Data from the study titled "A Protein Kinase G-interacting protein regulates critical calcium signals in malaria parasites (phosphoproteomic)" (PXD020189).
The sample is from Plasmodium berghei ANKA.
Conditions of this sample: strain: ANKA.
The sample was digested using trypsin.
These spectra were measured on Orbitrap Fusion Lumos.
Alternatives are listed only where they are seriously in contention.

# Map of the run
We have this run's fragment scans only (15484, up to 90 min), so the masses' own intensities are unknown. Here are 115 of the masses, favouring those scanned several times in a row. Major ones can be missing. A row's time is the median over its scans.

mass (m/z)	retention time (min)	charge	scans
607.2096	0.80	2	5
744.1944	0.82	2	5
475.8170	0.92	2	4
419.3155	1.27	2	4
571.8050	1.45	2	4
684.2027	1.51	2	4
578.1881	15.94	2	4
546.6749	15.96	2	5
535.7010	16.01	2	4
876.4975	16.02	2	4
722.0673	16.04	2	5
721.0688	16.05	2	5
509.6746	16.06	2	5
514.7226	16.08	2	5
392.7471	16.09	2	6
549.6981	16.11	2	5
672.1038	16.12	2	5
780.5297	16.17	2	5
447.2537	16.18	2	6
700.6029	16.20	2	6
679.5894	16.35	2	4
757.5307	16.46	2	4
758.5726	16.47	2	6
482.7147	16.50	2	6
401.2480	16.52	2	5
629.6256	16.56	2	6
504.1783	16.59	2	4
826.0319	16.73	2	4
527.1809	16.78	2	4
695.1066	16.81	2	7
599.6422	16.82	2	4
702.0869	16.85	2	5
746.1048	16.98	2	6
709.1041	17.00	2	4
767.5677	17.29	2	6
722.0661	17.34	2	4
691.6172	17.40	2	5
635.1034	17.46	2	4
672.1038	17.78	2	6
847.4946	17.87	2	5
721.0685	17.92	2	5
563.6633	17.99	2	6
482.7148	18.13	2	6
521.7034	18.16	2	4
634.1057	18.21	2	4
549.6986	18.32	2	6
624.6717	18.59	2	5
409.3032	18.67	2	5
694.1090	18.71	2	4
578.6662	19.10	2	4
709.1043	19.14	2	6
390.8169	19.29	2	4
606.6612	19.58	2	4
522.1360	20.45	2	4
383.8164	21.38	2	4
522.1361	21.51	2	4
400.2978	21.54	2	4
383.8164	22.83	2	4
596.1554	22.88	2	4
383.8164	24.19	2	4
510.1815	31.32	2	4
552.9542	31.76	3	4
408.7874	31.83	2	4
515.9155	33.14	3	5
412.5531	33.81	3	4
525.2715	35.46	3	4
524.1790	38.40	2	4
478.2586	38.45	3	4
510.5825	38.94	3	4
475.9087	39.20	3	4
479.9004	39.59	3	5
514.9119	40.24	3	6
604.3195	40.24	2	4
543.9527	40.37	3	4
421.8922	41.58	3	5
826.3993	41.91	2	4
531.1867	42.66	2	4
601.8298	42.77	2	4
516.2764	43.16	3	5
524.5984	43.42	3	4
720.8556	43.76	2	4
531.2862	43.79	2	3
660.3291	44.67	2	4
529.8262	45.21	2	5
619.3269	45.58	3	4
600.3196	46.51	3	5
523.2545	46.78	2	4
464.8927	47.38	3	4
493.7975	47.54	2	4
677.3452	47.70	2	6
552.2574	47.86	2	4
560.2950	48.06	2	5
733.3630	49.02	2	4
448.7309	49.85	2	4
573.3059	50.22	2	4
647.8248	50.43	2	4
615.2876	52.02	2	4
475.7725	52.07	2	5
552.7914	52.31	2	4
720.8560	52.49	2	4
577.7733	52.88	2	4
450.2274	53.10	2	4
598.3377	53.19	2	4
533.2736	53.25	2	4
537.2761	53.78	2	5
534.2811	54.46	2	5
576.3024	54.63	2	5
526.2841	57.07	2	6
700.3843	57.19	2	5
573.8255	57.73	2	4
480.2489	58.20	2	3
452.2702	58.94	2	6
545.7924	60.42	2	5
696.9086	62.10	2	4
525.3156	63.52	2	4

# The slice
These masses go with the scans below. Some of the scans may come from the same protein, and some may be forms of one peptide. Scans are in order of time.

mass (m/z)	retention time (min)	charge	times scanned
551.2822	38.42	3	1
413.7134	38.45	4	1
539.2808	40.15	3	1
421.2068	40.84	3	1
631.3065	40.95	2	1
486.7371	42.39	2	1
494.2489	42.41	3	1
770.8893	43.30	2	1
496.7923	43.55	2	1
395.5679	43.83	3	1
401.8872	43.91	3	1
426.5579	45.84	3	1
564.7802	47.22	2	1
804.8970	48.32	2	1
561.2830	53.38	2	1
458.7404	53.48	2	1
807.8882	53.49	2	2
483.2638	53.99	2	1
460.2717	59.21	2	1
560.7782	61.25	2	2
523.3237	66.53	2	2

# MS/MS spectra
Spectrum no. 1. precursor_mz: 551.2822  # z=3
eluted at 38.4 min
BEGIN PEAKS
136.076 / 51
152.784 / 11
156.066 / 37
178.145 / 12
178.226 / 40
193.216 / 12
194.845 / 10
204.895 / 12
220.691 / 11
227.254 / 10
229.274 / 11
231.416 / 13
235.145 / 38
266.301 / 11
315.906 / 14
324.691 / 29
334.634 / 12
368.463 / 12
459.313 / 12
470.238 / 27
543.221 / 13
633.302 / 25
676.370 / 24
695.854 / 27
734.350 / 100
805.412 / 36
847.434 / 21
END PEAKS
Possible peptides:
- YVKDGIEITYGHEK (probable)
Explained peaks:
immonium Y	136.076
a2	235.145
y4	470.238
y5	633.302
b6	676.370
y6	734.350
b7	805.412
y7	847.434

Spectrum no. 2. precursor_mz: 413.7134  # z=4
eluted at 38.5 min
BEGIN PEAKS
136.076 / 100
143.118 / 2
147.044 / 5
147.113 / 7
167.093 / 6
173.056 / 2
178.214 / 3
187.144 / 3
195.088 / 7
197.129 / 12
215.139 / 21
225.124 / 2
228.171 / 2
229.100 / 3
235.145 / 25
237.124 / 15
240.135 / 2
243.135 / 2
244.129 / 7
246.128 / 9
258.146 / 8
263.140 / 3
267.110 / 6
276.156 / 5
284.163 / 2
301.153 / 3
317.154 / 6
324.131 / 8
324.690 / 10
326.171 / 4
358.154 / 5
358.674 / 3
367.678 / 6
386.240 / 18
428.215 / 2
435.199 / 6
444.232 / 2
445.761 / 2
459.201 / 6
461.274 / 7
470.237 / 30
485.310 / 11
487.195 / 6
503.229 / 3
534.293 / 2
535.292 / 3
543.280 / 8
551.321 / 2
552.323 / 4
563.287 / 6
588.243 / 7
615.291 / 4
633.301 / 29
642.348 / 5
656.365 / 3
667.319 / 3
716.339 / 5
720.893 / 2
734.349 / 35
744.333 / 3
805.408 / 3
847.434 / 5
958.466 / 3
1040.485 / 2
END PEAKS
The same neutral mass as scan 1, at another charge and at about the same time. Shared peaks include scan 1's b7, y4, y5, y6 and y7.
Possible peptides:
- YVKDGIEITYGHEK (secure)
Explained peaks:
immonium Y	136.076
y1	147.113
internal GH-CO	167.093
internal DG	173.056
internal IT-CO	187.144
internal GH	195.088
internal IT-H2O	197.129
internal IT	215.139
internal IE-H2O	225.124
internal VK	228.171
a2	235.145
internal IE	243.135
internal KD	244.129
y2-H2O	258.146
b2	263.140
internal HE	267.110
y2	276.156
internal KDG	301.153
y5 2+	317.154
internal GHE	324.131
internal YGH	358.154
y6-H2O 2+	358.674
y6 2+	367.678
internal TYGH	459.201
y4	470.237
internal YGHE	487.195
a5	535.292
b5	563.287
y5-H2O	615.291
y5	633.301
y6-H2O	716.339
y6	734.349
b7	805.408
y7	847.434
y8-H2O	958.466

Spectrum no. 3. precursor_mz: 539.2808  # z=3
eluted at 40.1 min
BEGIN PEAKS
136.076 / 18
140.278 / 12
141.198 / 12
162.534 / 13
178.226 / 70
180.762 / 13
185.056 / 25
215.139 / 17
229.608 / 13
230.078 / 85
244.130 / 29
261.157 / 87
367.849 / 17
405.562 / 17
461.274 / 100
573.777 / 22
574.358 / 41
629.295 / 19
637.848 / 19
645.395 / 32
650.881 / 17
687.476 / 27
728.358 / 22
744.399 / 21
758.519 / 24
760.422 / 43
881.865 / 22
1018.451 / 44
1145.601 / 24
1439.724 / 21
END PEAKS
Possible peptides:
- DNIKQEQDALSINK (secure)
Explained peaks:
b2	230.078
y2-NH3	244.130
y2	261.157
y4	461.274
y5	574.358
y6	645.395
b6	728.358
y7	760.422

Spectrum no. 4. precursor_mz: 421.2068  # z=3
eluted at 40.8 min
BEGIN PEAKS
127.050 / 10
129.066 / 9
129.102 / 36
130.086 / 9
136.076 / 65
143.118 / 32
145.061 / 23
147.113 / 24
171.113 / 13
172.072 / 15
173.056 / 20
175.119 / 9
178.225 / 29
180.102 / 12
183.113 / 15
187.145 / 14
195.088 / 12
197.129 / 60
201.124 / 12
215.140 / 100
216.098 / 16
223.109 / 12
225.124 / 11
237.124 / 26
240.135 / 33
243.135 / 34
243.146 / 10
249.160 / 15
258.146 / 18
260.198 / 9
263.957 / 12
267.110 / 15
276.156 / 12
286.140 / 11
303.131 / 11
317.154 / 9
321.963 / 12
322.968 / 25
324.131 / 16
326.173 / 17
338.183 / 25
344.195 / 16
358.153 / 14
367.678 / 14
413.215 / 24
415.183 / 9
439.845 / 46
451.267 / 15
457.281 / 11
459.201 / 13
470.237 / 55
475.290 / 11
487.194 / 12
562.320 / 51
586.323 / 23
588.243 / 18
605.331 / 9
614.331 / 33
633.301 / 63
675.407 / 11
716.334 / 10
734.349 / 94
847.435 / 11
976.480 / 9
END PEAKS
Relative to scan 2, this peptide measures about 390.23 Da lighter. Recurring here: that scan's y1, y2, y4, y5, y5 2+, y6, y6 2+ and y7. Shifted by that mass: that scan's b5 to 173.056 (b2 here), b7 to 415.183 (b4 here).
Possible peptides:
- DGIEITYGHEK (secure)
Explained peaks:
y1-H2O	129.102
y1-NH3	130.086
immonium Y	136.076
a2	145.061
y1	147.113
b2	173.056
a3	258.146
y2	276.156
b3	286.140
y5 2+	317.154
internal GHE	324.131
internal YGH	358.153
y6 2+	367.678
y3	413.215
b4	415.183
internal TYGH	459.201
y4	470.237
internal YGHE	487.194
y5	633.301
y6-H2O	716.334
y6	734.349
y7	847.435
y8	976.480

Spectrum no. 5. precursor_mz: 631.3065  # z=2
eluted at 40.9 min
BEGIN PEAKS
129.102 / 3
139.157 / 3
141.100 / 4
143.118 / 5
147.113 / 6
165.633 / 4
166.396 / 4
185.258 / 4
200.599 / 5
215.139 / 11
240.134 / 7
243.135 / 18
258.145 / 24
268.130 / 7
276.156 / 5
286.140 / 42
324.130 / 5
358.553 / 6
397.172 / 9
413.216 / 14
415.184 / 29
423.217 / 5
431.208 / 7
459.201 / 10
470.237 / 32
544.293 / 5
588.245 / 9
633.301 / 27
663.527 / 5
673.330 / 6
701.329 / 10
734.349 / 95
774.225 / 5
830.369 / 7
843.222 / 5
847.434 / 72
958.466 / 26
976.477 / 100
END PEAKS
Same neutral mass as scan 4, at another charge and at about the same time. Recurring here: that scan's y1, y2, y3, y4, y5, y6, y7 and y8.
Possible peptides:
- DGIEITYGHEK (secure)
Explained peaks:
y1-H2O	129.102
y1	147.113
internal IT	215.139
internal IE	243.135
a3	258.145
b3-H2O	268.130
y2	276.156
b3	286.140
internal GHE	324.130
b4-H2O	397.172
y3	413.216
b4	415.184
internal TYGH	459.201
y4	470.237
y5	633.301
y6	734.349
y7	847.434
y8-H2O	958.466
y8	976.477

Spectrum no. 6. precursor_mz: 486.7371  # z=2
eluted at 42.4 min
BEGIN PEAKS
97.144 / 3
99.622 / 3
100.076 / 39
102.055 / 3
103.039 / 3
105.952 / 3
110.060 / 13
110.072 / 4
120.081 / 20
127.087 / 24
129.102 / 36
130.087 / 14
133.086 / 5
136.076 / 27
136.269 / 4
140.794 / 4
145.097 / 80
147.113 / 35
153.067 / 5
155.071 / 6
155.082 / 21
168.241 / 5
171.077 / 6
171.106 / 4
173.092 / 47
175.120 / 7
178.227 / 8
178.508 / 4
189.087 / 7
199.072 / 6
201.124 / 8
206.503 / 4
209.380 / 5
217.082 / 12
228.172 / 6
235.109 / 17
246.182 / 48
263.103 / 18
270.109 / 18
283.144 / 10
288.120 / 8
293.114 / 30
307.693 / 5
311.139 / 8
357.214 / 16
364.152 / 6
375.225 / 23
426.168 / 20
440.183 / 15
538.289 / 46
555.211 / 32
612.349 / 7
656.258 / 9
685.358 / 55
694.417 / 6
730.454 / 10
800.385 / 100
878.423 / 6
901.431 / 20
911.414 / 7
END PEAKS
Possible peptides:
- ATDFYEVK (secure)
Explained peaks:
immonium E	102.055
immonium F	120.081
y1-H2O	129.102
y1-NH3	130.087
immonium Y	136.076
a2	145.097
y1	147.113
b2-H2O	155.082
b2	173.092
internal TD-CO	189.087
internal TD-H2O	199.072
internal TD	217.082
y2-H2O	228.172
internal DF-CO	235.109
y2	246.182
internal DF	263.103
b3-H2O	270.109
internal FY-CO	283.144
b3	288.120
internal YE	293.114
internal FY	311.139
y3-H2O	357.214
internal TDF	364.152
y3	375.225
internal DFY	426.168
internal FYE	440.183
y4	538.289
internal DFYE	555.211
y5	685.358
y6	800.385
y7	901.431

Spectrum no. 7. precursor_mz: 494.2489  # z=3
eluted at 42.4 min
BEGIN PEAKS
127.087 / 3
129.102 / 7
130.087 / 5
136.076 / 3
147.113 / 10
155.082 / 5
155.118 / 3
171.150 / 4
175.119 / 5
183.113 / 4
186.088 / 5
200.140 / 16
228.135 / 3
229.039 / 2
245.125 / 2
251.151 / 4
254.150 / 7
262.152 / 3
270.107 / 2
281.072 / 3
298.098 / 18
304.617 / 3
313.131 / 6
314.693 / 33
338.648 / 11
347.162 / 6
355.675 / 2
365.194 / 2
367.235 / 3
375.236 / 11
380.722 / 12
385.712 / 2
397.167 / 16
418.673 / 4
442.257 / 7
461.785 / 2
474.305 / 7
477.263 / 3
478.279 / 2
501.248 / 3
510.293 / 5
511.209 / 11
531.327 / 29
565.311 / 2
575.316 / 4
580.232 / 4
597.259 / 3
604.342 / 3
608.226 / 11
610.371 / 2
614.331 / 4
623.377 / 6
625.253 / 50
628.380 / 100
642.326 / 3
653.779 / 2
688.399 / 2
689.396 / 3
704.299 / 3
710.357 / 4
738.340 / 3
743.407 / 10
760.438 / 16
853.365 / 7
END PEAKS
Possible peptides:
- C(cam)HVNNIDPGVLSR (secure)
Explained peaks:
internal PG-CO	127.087
internal PG	155.082
y1	175.119
internal NI-CO	200.140
internal NI	228.135
y2-NH3	245.125
internal PGV	254.150
y2	262.152
internal DPG	270.107
b2	298.098
b5-NH3 2+	304.617
b5 2+	313.131
y6 2+	314.693
internal PGVL	367.235
y3	375.236
b3	397.167
b7-NH3 2+	418.673
y4	474.305
y9-NH3 2+	477.263
b4	511.209
y5	531.327
a5	597.259
b5-NH3	608.226
y6-H2O	610.371
b5	625.253
y6	628.380
b6	738.340
y7	743.407
b7	853.365

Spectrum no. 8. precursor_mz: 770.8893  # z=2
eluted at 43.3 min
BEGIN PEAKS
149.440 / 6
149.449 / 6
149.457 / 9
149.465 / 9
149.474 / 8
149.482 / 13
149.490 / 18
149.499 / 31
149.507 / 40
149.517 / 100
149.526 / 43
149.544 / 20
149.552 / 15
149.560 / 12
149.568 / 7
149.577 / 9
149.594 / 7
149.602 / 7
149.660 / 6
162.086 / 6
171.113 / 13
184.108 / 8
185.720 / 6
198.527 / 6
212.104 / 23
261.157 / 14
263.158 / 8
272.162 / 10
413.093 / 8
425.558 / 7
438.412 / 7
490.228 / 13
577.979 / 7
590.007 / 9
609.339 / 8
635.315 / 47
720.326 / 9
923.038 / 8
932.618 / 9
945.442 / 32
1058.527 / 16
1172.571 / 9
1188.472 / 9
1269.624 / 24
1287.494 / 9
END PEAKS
Possible peptides:
- GLTPNINNNINDNK (secure)
Explained peaks:
b2	171.113
y2	261.157
b3	272.162
y4	490.228
y11 2+	635.315
y8	945.442
y9	1058.527
y10	1172.571
y11	1269.624

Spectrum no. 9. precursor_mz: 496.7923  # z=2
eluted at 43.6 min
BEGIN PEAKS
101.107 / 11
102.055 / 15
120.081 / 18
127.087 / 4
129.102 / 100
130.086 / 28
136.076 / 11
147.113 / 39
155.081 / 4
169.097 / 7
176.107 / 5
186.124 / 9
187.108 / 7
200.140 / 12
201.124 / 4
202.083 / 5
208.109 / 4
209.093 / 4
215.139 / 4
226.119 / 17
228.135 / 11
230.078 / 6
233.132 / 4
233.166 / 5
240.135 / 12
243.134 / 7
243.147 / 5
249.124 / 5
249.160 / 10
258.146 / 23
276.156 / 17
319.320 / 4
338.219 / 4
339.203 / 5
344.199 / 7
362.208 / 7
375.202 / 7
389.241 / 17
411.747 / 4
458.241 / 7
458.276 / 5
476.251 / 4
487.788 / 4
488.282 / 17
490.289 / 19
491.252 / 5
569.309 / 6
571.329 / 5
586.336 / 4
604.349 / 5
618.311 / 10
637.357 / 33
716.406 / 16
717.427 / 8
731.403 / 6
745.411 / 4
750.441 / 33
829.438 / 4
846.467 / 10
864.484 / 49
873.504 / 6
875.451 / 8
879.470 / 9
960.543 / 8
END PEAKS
Possible peptides:
- KNIFTLEK (secure)
Explained peaks:
a1	101.107
immonium E	102.055
immonium F	120.081
y1-H2O	129.102
y1-NH3	130.086
y1	147.113
internal NI-CO	200.140
internal TL	215.139
b2-NH3	226.119
internal NI	228.135
internal LE	243.134
b2	243.147
internal FT	249.124
y2-H2O	258.146
y2	276.156
b3-H2O	338.219
b3-NH3	339.203
internal IFT-H2O	344.199
internal IFT	362.208
internal NIF	375.202
y3	389.241
internal NIFT	476.251
precursor-H2O 2+	487.788
precursor-NH3 2+	488.282
y4	490.289
internal FTLE	491.252
b5-H2O	586.336
b5	604.349
y5	637.357
b6	717.427
y6	750.441
b7	846.467
y7	864.484

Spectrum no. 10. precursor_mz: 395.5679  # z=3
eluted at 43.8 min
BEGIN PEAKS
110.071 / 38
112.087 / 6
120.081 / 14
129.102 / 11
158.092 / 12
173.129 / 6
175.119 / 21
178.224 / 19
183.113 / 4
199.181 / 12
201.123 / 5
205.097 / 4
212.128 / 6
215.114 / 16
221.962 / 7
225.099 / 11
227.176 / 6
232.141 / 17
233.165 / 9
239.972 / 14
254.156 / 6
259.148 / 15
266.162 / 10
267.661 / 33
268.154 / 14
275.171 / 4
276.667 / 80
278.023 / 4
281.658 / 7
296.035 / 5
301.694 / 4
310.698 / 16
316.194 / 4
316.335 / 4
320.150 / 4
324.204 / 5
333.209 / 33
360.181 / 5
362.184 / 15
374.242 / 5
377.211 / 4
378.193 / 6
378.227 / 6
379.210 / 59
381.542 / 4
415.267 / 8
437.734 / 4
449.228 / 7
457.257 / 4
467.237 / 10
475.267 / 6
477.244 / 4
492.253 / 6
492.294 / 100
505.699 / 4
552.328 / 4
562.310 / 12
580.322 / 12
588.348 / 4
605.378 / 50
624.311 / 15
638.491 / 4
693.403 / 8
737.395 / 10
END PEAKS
Possible peptides:
- HKNSIILFGR (secure)
Explained peaks:
immonium H	110.071
immonium R-NH3	112.087
immonium F	120.081
y1-NH3	158.092
internal SI-CO	173.129
y1	175.119
internal SI-H2O	183.113
internal II-CO	199.181
internal SI	201.123
internal FG	205.097
y2-NH3	215.114
internal II	227.176
y2	232.141
b2	266.162
b5-H2O 2+	281.658
y3-NH3	362.184
internal ILF	374.242
y3	379.210
b4-H2O	449.228
b4	467.237
y4-NH3	475.267
y4	492.294
a5	552.328
b5-H2O	562.310
b5	580.322
y5-NH3	588.348
y5	605.378
b6	693.403

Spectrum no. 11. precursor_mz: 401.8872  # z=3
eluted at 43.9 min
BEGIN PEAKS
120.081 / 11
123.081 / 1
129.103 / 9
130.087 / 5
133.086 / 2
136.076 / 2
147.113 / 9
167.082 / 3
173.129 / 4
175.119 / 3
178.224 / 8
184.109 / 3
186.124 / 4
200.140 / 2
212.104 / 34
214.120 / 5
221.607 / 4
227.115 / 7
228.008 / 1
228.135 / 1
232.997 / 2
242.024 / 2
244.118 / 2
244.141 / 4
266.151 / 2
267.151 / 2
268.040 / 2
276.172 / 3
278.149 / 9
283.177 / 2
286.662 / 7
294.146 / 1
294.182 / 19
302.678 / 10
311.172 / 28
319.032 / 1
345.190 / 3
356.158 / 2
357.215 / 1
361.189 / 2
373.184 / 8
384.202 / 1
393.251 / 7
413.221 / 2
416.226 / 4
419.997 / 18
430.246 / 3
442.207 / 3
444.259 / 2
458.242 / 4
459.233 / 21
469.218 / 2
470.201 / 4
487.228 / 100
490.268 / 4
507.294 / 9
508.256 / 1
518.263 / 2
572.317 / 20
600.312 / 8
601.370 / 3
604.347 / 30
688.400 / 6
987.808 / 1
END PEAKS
Possible peptides:
- SRENIPNVFK (secure)
Explained peaks:
immonium F	120.081
y1-H2O	129.103
y1-NH3	130.087
y1	147.113
internal PN-CO	184.109
internal NV-CO	186.124
internal NI-CO	200.140
internal PN	212.104
internal NV	214.120
b2-NH3	227.115
internal NI	228.135
b4 2+	244.118
b2	244.141
y2-H2O	276.172
y2	294.182
y5 2+	302.678
internal PNV	311.172
a3	345.190
b3-NH3	356.158
internal NVF	361.189
b3	373.184
y3	393.251
internal PNVF	458.242
a4	459.233
b4-H2O	469.218
b4-NH3	470.201
b4	487.228
y4-NH3	490.268
y4	507.294
a5	572.317
b5	600.312
y5	604.347

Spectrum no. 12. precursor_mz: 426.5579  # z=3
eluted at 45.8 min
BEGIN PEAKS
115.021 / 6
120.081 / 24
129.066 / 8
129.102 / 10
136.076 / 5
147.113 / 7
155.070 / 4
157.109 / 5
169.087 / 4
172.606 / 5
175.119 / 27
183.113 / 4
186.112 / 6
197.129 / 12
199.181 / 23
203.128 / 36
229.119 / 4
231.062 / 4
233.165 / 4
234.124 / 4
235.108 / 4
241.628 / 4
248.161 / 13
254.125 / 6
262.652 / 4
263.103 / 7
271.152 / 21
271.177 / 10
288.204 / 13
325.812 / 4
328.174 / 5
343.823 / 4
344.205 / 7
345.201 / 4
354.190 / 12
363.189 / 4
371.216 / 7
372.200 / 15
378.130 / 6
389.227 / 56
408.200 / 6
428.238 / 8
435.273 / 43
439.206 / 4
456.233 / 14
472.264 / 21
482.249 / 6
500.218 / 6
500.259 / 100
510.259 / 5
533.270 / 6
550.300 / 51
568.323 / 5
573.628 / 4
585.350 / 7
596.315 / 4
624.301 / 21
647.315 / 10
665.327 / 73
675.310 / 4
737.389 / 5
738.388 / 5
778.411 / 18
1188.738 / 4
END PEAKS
Possible peptides:
- RNTQIDDFIR (secure)
Explained peaks:
immonium F	120.081
y1-H2O	157.109
y1	175.119
internal ID	229.119
internal DD	231.062
internal DF-CO	235.108
b4-H2O 2+	241.628
b2-NH3	254.125
internal DF	263.103
b2	271.152
y2-NH3	271.177
y2	288.204
a3	344.205
b3-H2O	354.190
b3	372.200
internal DDF	378.130
y3	435.273
a4	472.264
b4-H2O	482.249
b4	500.259
y4-NH3	533.270
y4	550.300
b5-NH3	596.315
y5-H2O	647.315
y5	665.327
y6	778.411

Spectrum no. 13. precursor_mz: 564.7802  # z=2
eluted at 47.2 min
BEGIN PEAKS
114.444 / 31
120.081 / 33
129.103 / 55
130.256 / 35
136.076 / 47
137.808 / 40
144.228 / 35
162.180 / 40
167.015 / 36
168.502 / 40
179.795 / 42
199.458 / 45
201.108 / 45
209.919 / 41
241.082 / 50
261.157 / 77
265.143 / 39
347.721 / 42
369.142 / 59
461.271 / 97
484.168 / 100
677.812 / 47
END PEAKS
Relative to scan 3, the neutral mass is about 487.27 Da lighter. Recurring here: that scan's y2 and y4. Shifted by that mass: scan 3's b6 to 241.082 (b2 here).
Possible peptides:
- (pyro)-QEQDALSINK (secure)
Explained peaks:
y1-H2O	129.103
b2	241.082
y2	261.157
b3	369.142
y4	461.271
b4	484.168

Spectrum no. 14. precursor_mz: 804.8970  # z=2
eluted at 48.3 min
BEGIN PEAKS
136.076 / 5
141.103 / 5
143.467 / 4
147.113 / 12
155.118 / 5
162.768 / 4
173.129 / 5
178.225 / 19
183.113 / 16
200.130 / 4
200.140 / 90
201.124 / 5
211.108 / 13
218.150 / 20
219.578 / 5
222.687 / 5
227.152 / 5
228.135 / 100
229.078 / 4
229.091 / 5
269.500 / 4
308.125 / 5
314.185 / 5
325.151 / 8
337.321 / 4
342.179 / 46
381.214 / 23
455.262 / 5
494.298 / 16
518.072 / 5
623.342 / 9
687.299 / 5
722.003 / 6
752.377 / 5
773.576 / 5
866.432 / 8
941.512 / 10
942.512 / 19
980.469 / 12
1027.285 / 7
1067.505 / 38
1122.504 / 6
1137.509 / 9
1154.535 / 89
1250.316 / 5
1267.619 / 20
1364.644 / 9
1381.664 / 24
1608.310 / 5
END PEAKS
Possible peptides:
- NLNLSSNNEELYAK (secure)
Explained peaks:
immonium Y	136.076
y1	147.113
a2	200.140
y2-NH3	201.124
b2-NH3	211.108
y2	218.150
b2	228.135
a3	314.185
b3-NH3	325.151
b3	342.179
y3	381.214
b4	455.262
y4	494.298
y5	623.342
y6	752.377
y7	866.432
y8	980.469
y9	1067.505
y10-NH3	1137.509
y10	1154.535
y11	1267.619
y12-NH3	1364.644
y12	1381.664

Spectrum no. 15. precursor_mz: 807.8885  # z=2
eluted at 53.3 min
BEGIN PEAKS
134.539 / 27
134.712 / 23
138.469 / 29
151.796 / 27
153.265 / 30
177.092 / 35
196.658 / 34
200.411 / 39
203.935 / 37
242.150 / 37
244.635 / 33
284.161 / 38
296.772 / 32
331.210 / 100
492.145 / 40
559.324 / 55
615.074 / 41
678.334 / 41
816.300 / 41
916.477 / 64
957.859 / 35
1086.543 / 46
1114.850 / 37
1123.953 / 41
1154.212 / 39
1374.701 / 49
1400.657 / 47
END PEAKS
Possible peptides:
- LTSYSM(ox)DEIIDGVR (probable)
Explained peaks:
b3-H2O	284.161
y3	331.210
y5	559.324
y8	916.477
y10-CH4SO	1086.543
y12	1400.657

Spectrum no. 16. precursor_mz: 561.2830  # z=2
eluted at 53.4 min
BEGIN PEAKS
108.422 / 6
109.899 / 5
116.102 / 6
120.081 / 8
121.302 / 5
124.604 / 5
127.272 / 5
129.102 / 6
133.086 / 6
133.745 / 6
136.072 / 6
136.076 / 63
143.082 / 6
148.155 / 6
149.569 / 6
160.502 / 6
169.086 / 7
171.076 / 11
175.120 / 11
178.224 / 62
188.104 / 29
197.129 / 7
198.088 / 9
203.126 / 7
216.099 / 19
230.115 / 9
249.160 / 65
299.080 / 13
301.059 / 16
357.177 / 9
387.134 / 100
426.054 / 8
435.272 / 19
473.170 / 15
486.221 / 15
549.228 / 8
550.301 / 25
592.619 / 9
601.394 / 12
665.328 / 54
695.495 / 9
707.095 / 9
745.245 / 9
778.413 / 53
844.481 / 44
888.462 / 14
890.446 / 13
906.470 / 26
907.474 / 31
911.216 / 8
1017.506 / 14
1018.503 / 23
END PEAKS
Against scan 12, the neutral mass is about 156.10 Da lighter. Shared peaks include that scan's y1, y3, y4, y5 and y6. Moved by the same mass: scan 12's b3 to 216.099 (b2 here).
Possible peptides:
- NTQIDDFIR (secure)
Explained peaks:
immonium F	120.081
y1	175.120
a2	188.104
b2-H2O	198.088
b2	216.099
internal QID	357.177
y3	435.272
y4	550.301
y5	665.328
y6	778.413
y7-H2O	888.462
y7	906.470

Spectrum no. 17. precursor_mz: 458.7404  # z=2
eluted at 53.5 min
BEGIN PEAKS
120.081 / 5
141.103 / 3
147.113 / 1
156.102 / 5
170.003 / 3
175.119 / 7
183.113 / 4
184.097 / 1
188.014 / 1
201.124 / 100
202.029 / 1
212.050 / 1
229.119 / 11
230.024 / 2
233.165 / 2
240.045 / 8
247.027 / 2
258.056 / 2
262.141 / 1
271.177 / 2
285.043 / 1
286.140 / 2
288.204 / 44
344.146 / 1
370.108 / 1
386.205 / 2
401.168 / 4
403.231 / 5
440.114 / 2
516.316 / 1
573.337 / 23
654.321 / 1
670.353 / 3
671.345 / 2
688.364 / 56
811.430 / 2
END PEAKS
Possible peptides:
- DIDGLDIR (secure)
Explained peaks:
y1	175.119
a2	201.124
b2	229.119
y2-NH3	271.177
internal IDG	286.140
y2	288.204
b3	344.146
y3-NH3	386.205
b4	401.168
y3	403.231
y4	516.316
y5	573.337
y6-H2O	670.353
y6	688.364

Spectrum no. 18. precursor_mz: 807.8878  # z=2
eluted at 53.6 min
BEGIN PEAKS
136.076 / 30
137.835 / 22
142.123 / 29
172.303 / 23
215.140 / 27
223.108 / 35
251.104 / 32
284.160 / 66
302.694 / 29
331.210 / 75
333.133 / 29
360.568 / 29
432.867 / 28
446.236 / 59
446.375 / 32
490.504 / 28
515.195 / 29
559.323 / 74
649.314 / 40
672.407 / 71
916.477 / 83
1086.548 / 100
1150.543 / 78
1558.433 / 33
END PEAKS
The same precursor as scan 15 and at about the same time. Shared peaks include that scan's y3, y5 and y8.
Possible peptides:
- LTSYSM(ox)DEIIDGVR (secure)
Explained peaks:
immonium Y	136.076
b2	215.140
internal SY-CO	223.108
internal SY	251.104
b3-H2O	284.160
y3	331.210
y4	446.236
y5	559.323
y6	672.407
y8	916.477
y10-CH4SO	1086.548
y10	1150.543

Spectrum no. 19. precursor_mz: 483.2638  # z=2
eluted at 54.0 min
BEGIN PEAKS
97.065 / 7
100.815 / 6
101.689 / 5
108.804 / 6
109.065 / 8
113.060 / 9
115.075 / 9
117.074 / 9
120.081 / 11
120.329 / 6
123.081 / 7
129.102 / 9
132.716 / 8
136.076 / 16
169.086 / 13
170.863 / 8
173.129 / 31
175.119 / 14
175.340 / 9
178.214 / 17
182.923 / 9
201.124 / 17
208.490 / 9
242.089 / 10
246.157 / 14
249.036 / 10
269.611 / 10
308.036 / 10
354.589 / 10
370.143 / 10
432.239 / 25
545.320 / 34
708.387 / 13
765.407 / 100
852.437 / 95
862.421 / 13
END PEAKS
Possible peptides:
- LSGYIWAR (secure)
Explained peaks:
immonium Y	136.076
a2	173.129
y1	175.119
b2	201.124
y2	246.157
y3	432.239
y4	545.320
y5	708.387
y6	765.407
y7	852.437

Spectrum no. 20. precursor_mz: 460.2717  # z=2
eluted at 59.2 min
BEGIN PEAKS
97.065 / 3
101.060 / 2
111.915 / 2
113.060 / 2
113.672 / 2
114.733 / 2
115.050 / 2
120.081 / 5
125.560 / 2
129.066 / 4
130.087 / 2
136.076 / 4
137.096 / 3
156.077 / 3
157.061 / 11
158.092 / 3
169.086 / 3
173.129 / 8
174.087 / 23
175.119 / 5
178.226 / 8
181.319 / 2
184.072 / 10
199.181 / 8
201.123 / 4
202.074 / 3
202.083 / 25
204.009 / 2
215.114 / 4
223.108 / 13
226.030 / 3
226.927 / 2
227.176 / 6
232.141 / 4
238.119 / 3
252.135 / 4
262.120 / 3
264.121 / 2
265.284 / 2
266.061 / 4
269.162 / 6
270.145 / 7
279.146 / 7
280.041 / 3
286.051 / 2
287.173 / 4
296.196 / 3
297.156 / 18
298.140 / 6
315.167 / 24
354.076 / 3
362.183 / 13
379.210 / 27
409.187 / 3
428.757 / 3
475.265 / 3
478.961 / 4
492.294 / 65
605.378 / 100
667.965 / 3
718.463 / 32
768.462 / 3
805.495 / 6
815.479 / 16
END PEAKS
Relative to scan 10, this peptide measures about 265.15 Da lighter. Shared peaks include scan 10's y1, y2, y3, y4 and y5. Moved by the same mass: that scan's b4 to 202.083 (b2 here), b5 to 315.167 (b3 here).
Possible peptides:
- NSIILFGR (secure)
Explained peaks:
immonium F	120.081
y1-NH3	158.092
internal SI-CO	173.129
a2	174.087
y1	175.119
b2-H2O	184.072
internal II-CO	199.181
internal SI	201.123
b2	202.083
y2-NH3	215.114
internal II	227.176
y2	232.141
a3	287.173
b3-H2O	297.156
b3-NH3	298.140
b3	315.167
y3-NH3	362.183
y3	379.210
y4-NH3	475.265
y4	492.294
y5	605.378
y6	718.463
y7	805.495

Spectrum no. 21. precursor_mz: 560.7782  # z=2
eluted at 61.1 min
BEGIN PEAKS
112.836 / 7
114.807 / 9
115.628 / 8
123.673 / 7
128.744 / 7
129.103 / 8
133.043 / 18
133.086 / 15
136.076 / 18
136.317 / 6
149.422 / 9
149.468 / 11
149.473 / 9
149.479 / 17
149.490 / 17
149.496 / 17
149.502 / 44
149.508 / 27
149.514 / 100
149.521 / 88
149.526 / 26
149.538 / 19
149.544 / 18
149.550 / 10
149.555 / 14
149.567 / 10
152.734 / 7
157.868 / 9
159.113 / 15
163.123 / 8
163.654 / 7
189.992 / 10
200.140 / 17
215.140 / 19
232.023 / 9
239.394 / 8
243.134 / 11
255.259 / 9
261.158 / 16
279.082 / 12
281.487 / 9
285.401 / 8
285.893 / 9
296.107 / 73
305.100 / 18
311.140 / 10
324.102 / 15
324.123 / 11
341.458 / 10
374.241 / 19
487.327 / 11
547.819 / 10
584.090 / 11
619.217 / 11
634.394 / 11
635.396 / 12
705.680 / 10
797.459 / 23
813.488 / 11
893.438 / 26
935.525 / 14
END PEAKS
Possible peptides:
- C(cam)YYFLLNK (secure)
Explained peaks:
y1-H2O	129.103
a1	133.043
immonium Y	136.076
y2	261.158
a2	296.107
b2	324.102
y3	374.241
y4	487.327
y5	634.394
y6	797.459

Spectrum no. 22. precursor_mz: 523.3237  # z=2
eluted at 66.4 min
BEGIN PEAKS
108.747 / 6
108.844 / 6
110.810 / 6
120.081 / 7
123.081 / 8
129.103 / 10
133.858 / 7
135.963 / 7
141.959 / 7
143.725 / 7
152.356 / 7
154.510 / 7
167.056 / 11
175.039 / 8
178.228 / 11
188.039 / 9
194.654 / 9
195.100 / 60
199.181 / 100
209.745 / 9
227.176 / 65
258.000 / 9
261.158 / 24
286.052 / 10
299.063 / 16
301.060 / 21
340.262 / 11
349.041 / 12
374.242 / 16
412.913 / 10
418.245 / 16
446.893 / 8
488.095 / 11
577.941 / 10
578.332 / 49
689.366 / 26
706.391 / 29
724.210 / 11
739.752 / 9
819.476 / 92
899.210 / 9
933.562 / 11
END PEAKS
Possible peptides:
- LLLQGFLNK (secure)
Explained peaks:
immonium F	120.081
y1-H2O	129.103
a2	199.181
b2	227.176
y2	261.158
b3	340.262
y3	374.242
y5	578.332
y6-NH3	689.366
y6	706.391
y7	819.476

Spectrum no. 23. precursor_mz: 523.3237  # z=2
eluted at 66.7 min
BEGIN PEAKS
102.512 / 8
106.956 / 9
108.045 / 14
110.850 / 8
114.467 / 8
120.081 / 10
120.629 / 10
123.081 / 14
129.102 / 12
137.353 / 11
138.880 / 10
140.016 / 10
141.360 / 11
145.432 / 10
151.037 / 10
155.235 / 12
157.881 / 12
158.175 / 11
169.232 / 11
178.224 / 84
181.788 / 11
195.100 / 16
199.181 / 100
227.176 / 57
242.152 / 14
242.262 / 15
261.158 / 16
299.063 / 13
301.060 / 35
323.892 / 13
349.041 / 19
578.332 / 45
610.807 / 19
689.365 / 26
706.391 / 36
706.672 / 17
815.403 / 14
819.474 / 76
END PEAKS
Same precursor as scan 22 and at about the same time. Shared peaks include scan 22's b2, y2, y5, y6 and y7.
Possible peptides:
- LLLQGFLNK (secure)
Explained peaks:
immonium F	120.081
y1-H2O	129.102
a2	199.181
b2	227.176
internal LQ	242.152
y2	261.158
y5	578.332
y6-NH3	689.365
y6	706.391
y7	819.474

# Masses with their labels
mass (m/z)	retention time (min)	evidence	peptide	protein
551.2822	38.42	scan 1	YVKDGIEITYGHEK	DNA polymerase (A0A509AH41)
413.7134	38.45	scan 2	YVKDGIEITYGHEK	DNA polymerase (A0A509AH41)
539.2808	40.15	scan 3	DNIKQEQDALSINK	DNA polymerase (A0A509AH41)
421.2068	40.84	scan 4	DGIEITYGHEK	DNA polymerase (A0A509AH41)
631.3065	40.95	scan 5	DGIEITYGHEK	DNA polymerase (A0A509AH41)
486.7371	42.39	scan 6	ATDFYEVK	DNA polymerase (A0A509AH41)
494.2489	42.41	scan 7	C(cam)HVNNIDPGVLSR	DNA polymerase (A0A509AH41)
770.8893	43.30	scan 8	GLTPNINNNINDNK	DNA polymerase (A0A509AH41)
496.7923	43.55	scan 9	KNIFTLEK	DNA polymerase (A0A509AH41)
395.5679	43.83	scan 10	HKNSIILFGR	DNA polymerase (A0A509AH41)
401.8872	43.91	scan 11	SRENIPNVFK	DNA polymerase (A0A509AH41)
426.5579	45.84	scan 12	RNTQIDDFIR	DNA polymerase (A0A509AH41)
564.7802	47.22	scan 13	(pyro)-QEQDALSINK	DNA polymerase (A0A509AH41)
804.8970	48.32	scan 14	NLNLSSNNEELYAK	DNA polymerase (A0A509AH41)
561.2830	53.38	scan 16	NTQIDDFIR	DNA polymerase (A0A509AH41)
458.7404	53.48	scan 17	DIDGLDIR	DNA polymerase (A0A509AH41)
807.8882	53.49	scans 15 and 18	LTSYSM(ox)DEIIDGVR	DNA polymerase (A0A509AH41)
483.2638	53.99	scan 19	LSGYIWAR	DNA polymerase (A0A509AH41)
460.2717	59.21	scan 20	NSIILFGR	DNA polymerase (A0A509AH41)
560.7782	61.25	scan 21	C(cam)YYFLLNK	DNA polymerase (A0A509AH41)
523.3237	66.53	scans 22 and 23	LLLQGFLNK	DNA polymerase (A0A509AH41)

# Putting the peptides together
- Scans 1, 2, 3, 4, 5, 6, 7, 8, 9, 10, 11, 12, 13, 14, 15, 16, 17, 18, 19, 20, 21, 22 and 23: 19 peptides of DNA polymerase (PBANKA_0613200, A0A509AH41). These scans cover residues 18-25, 87-96, 252-265, 282-289, 353-362, 383-390, 394-407, 441-454, 526-533, 629-642, 661-669, 695-707, 756-769, 801-810 and 871-878 of its 1709 residues.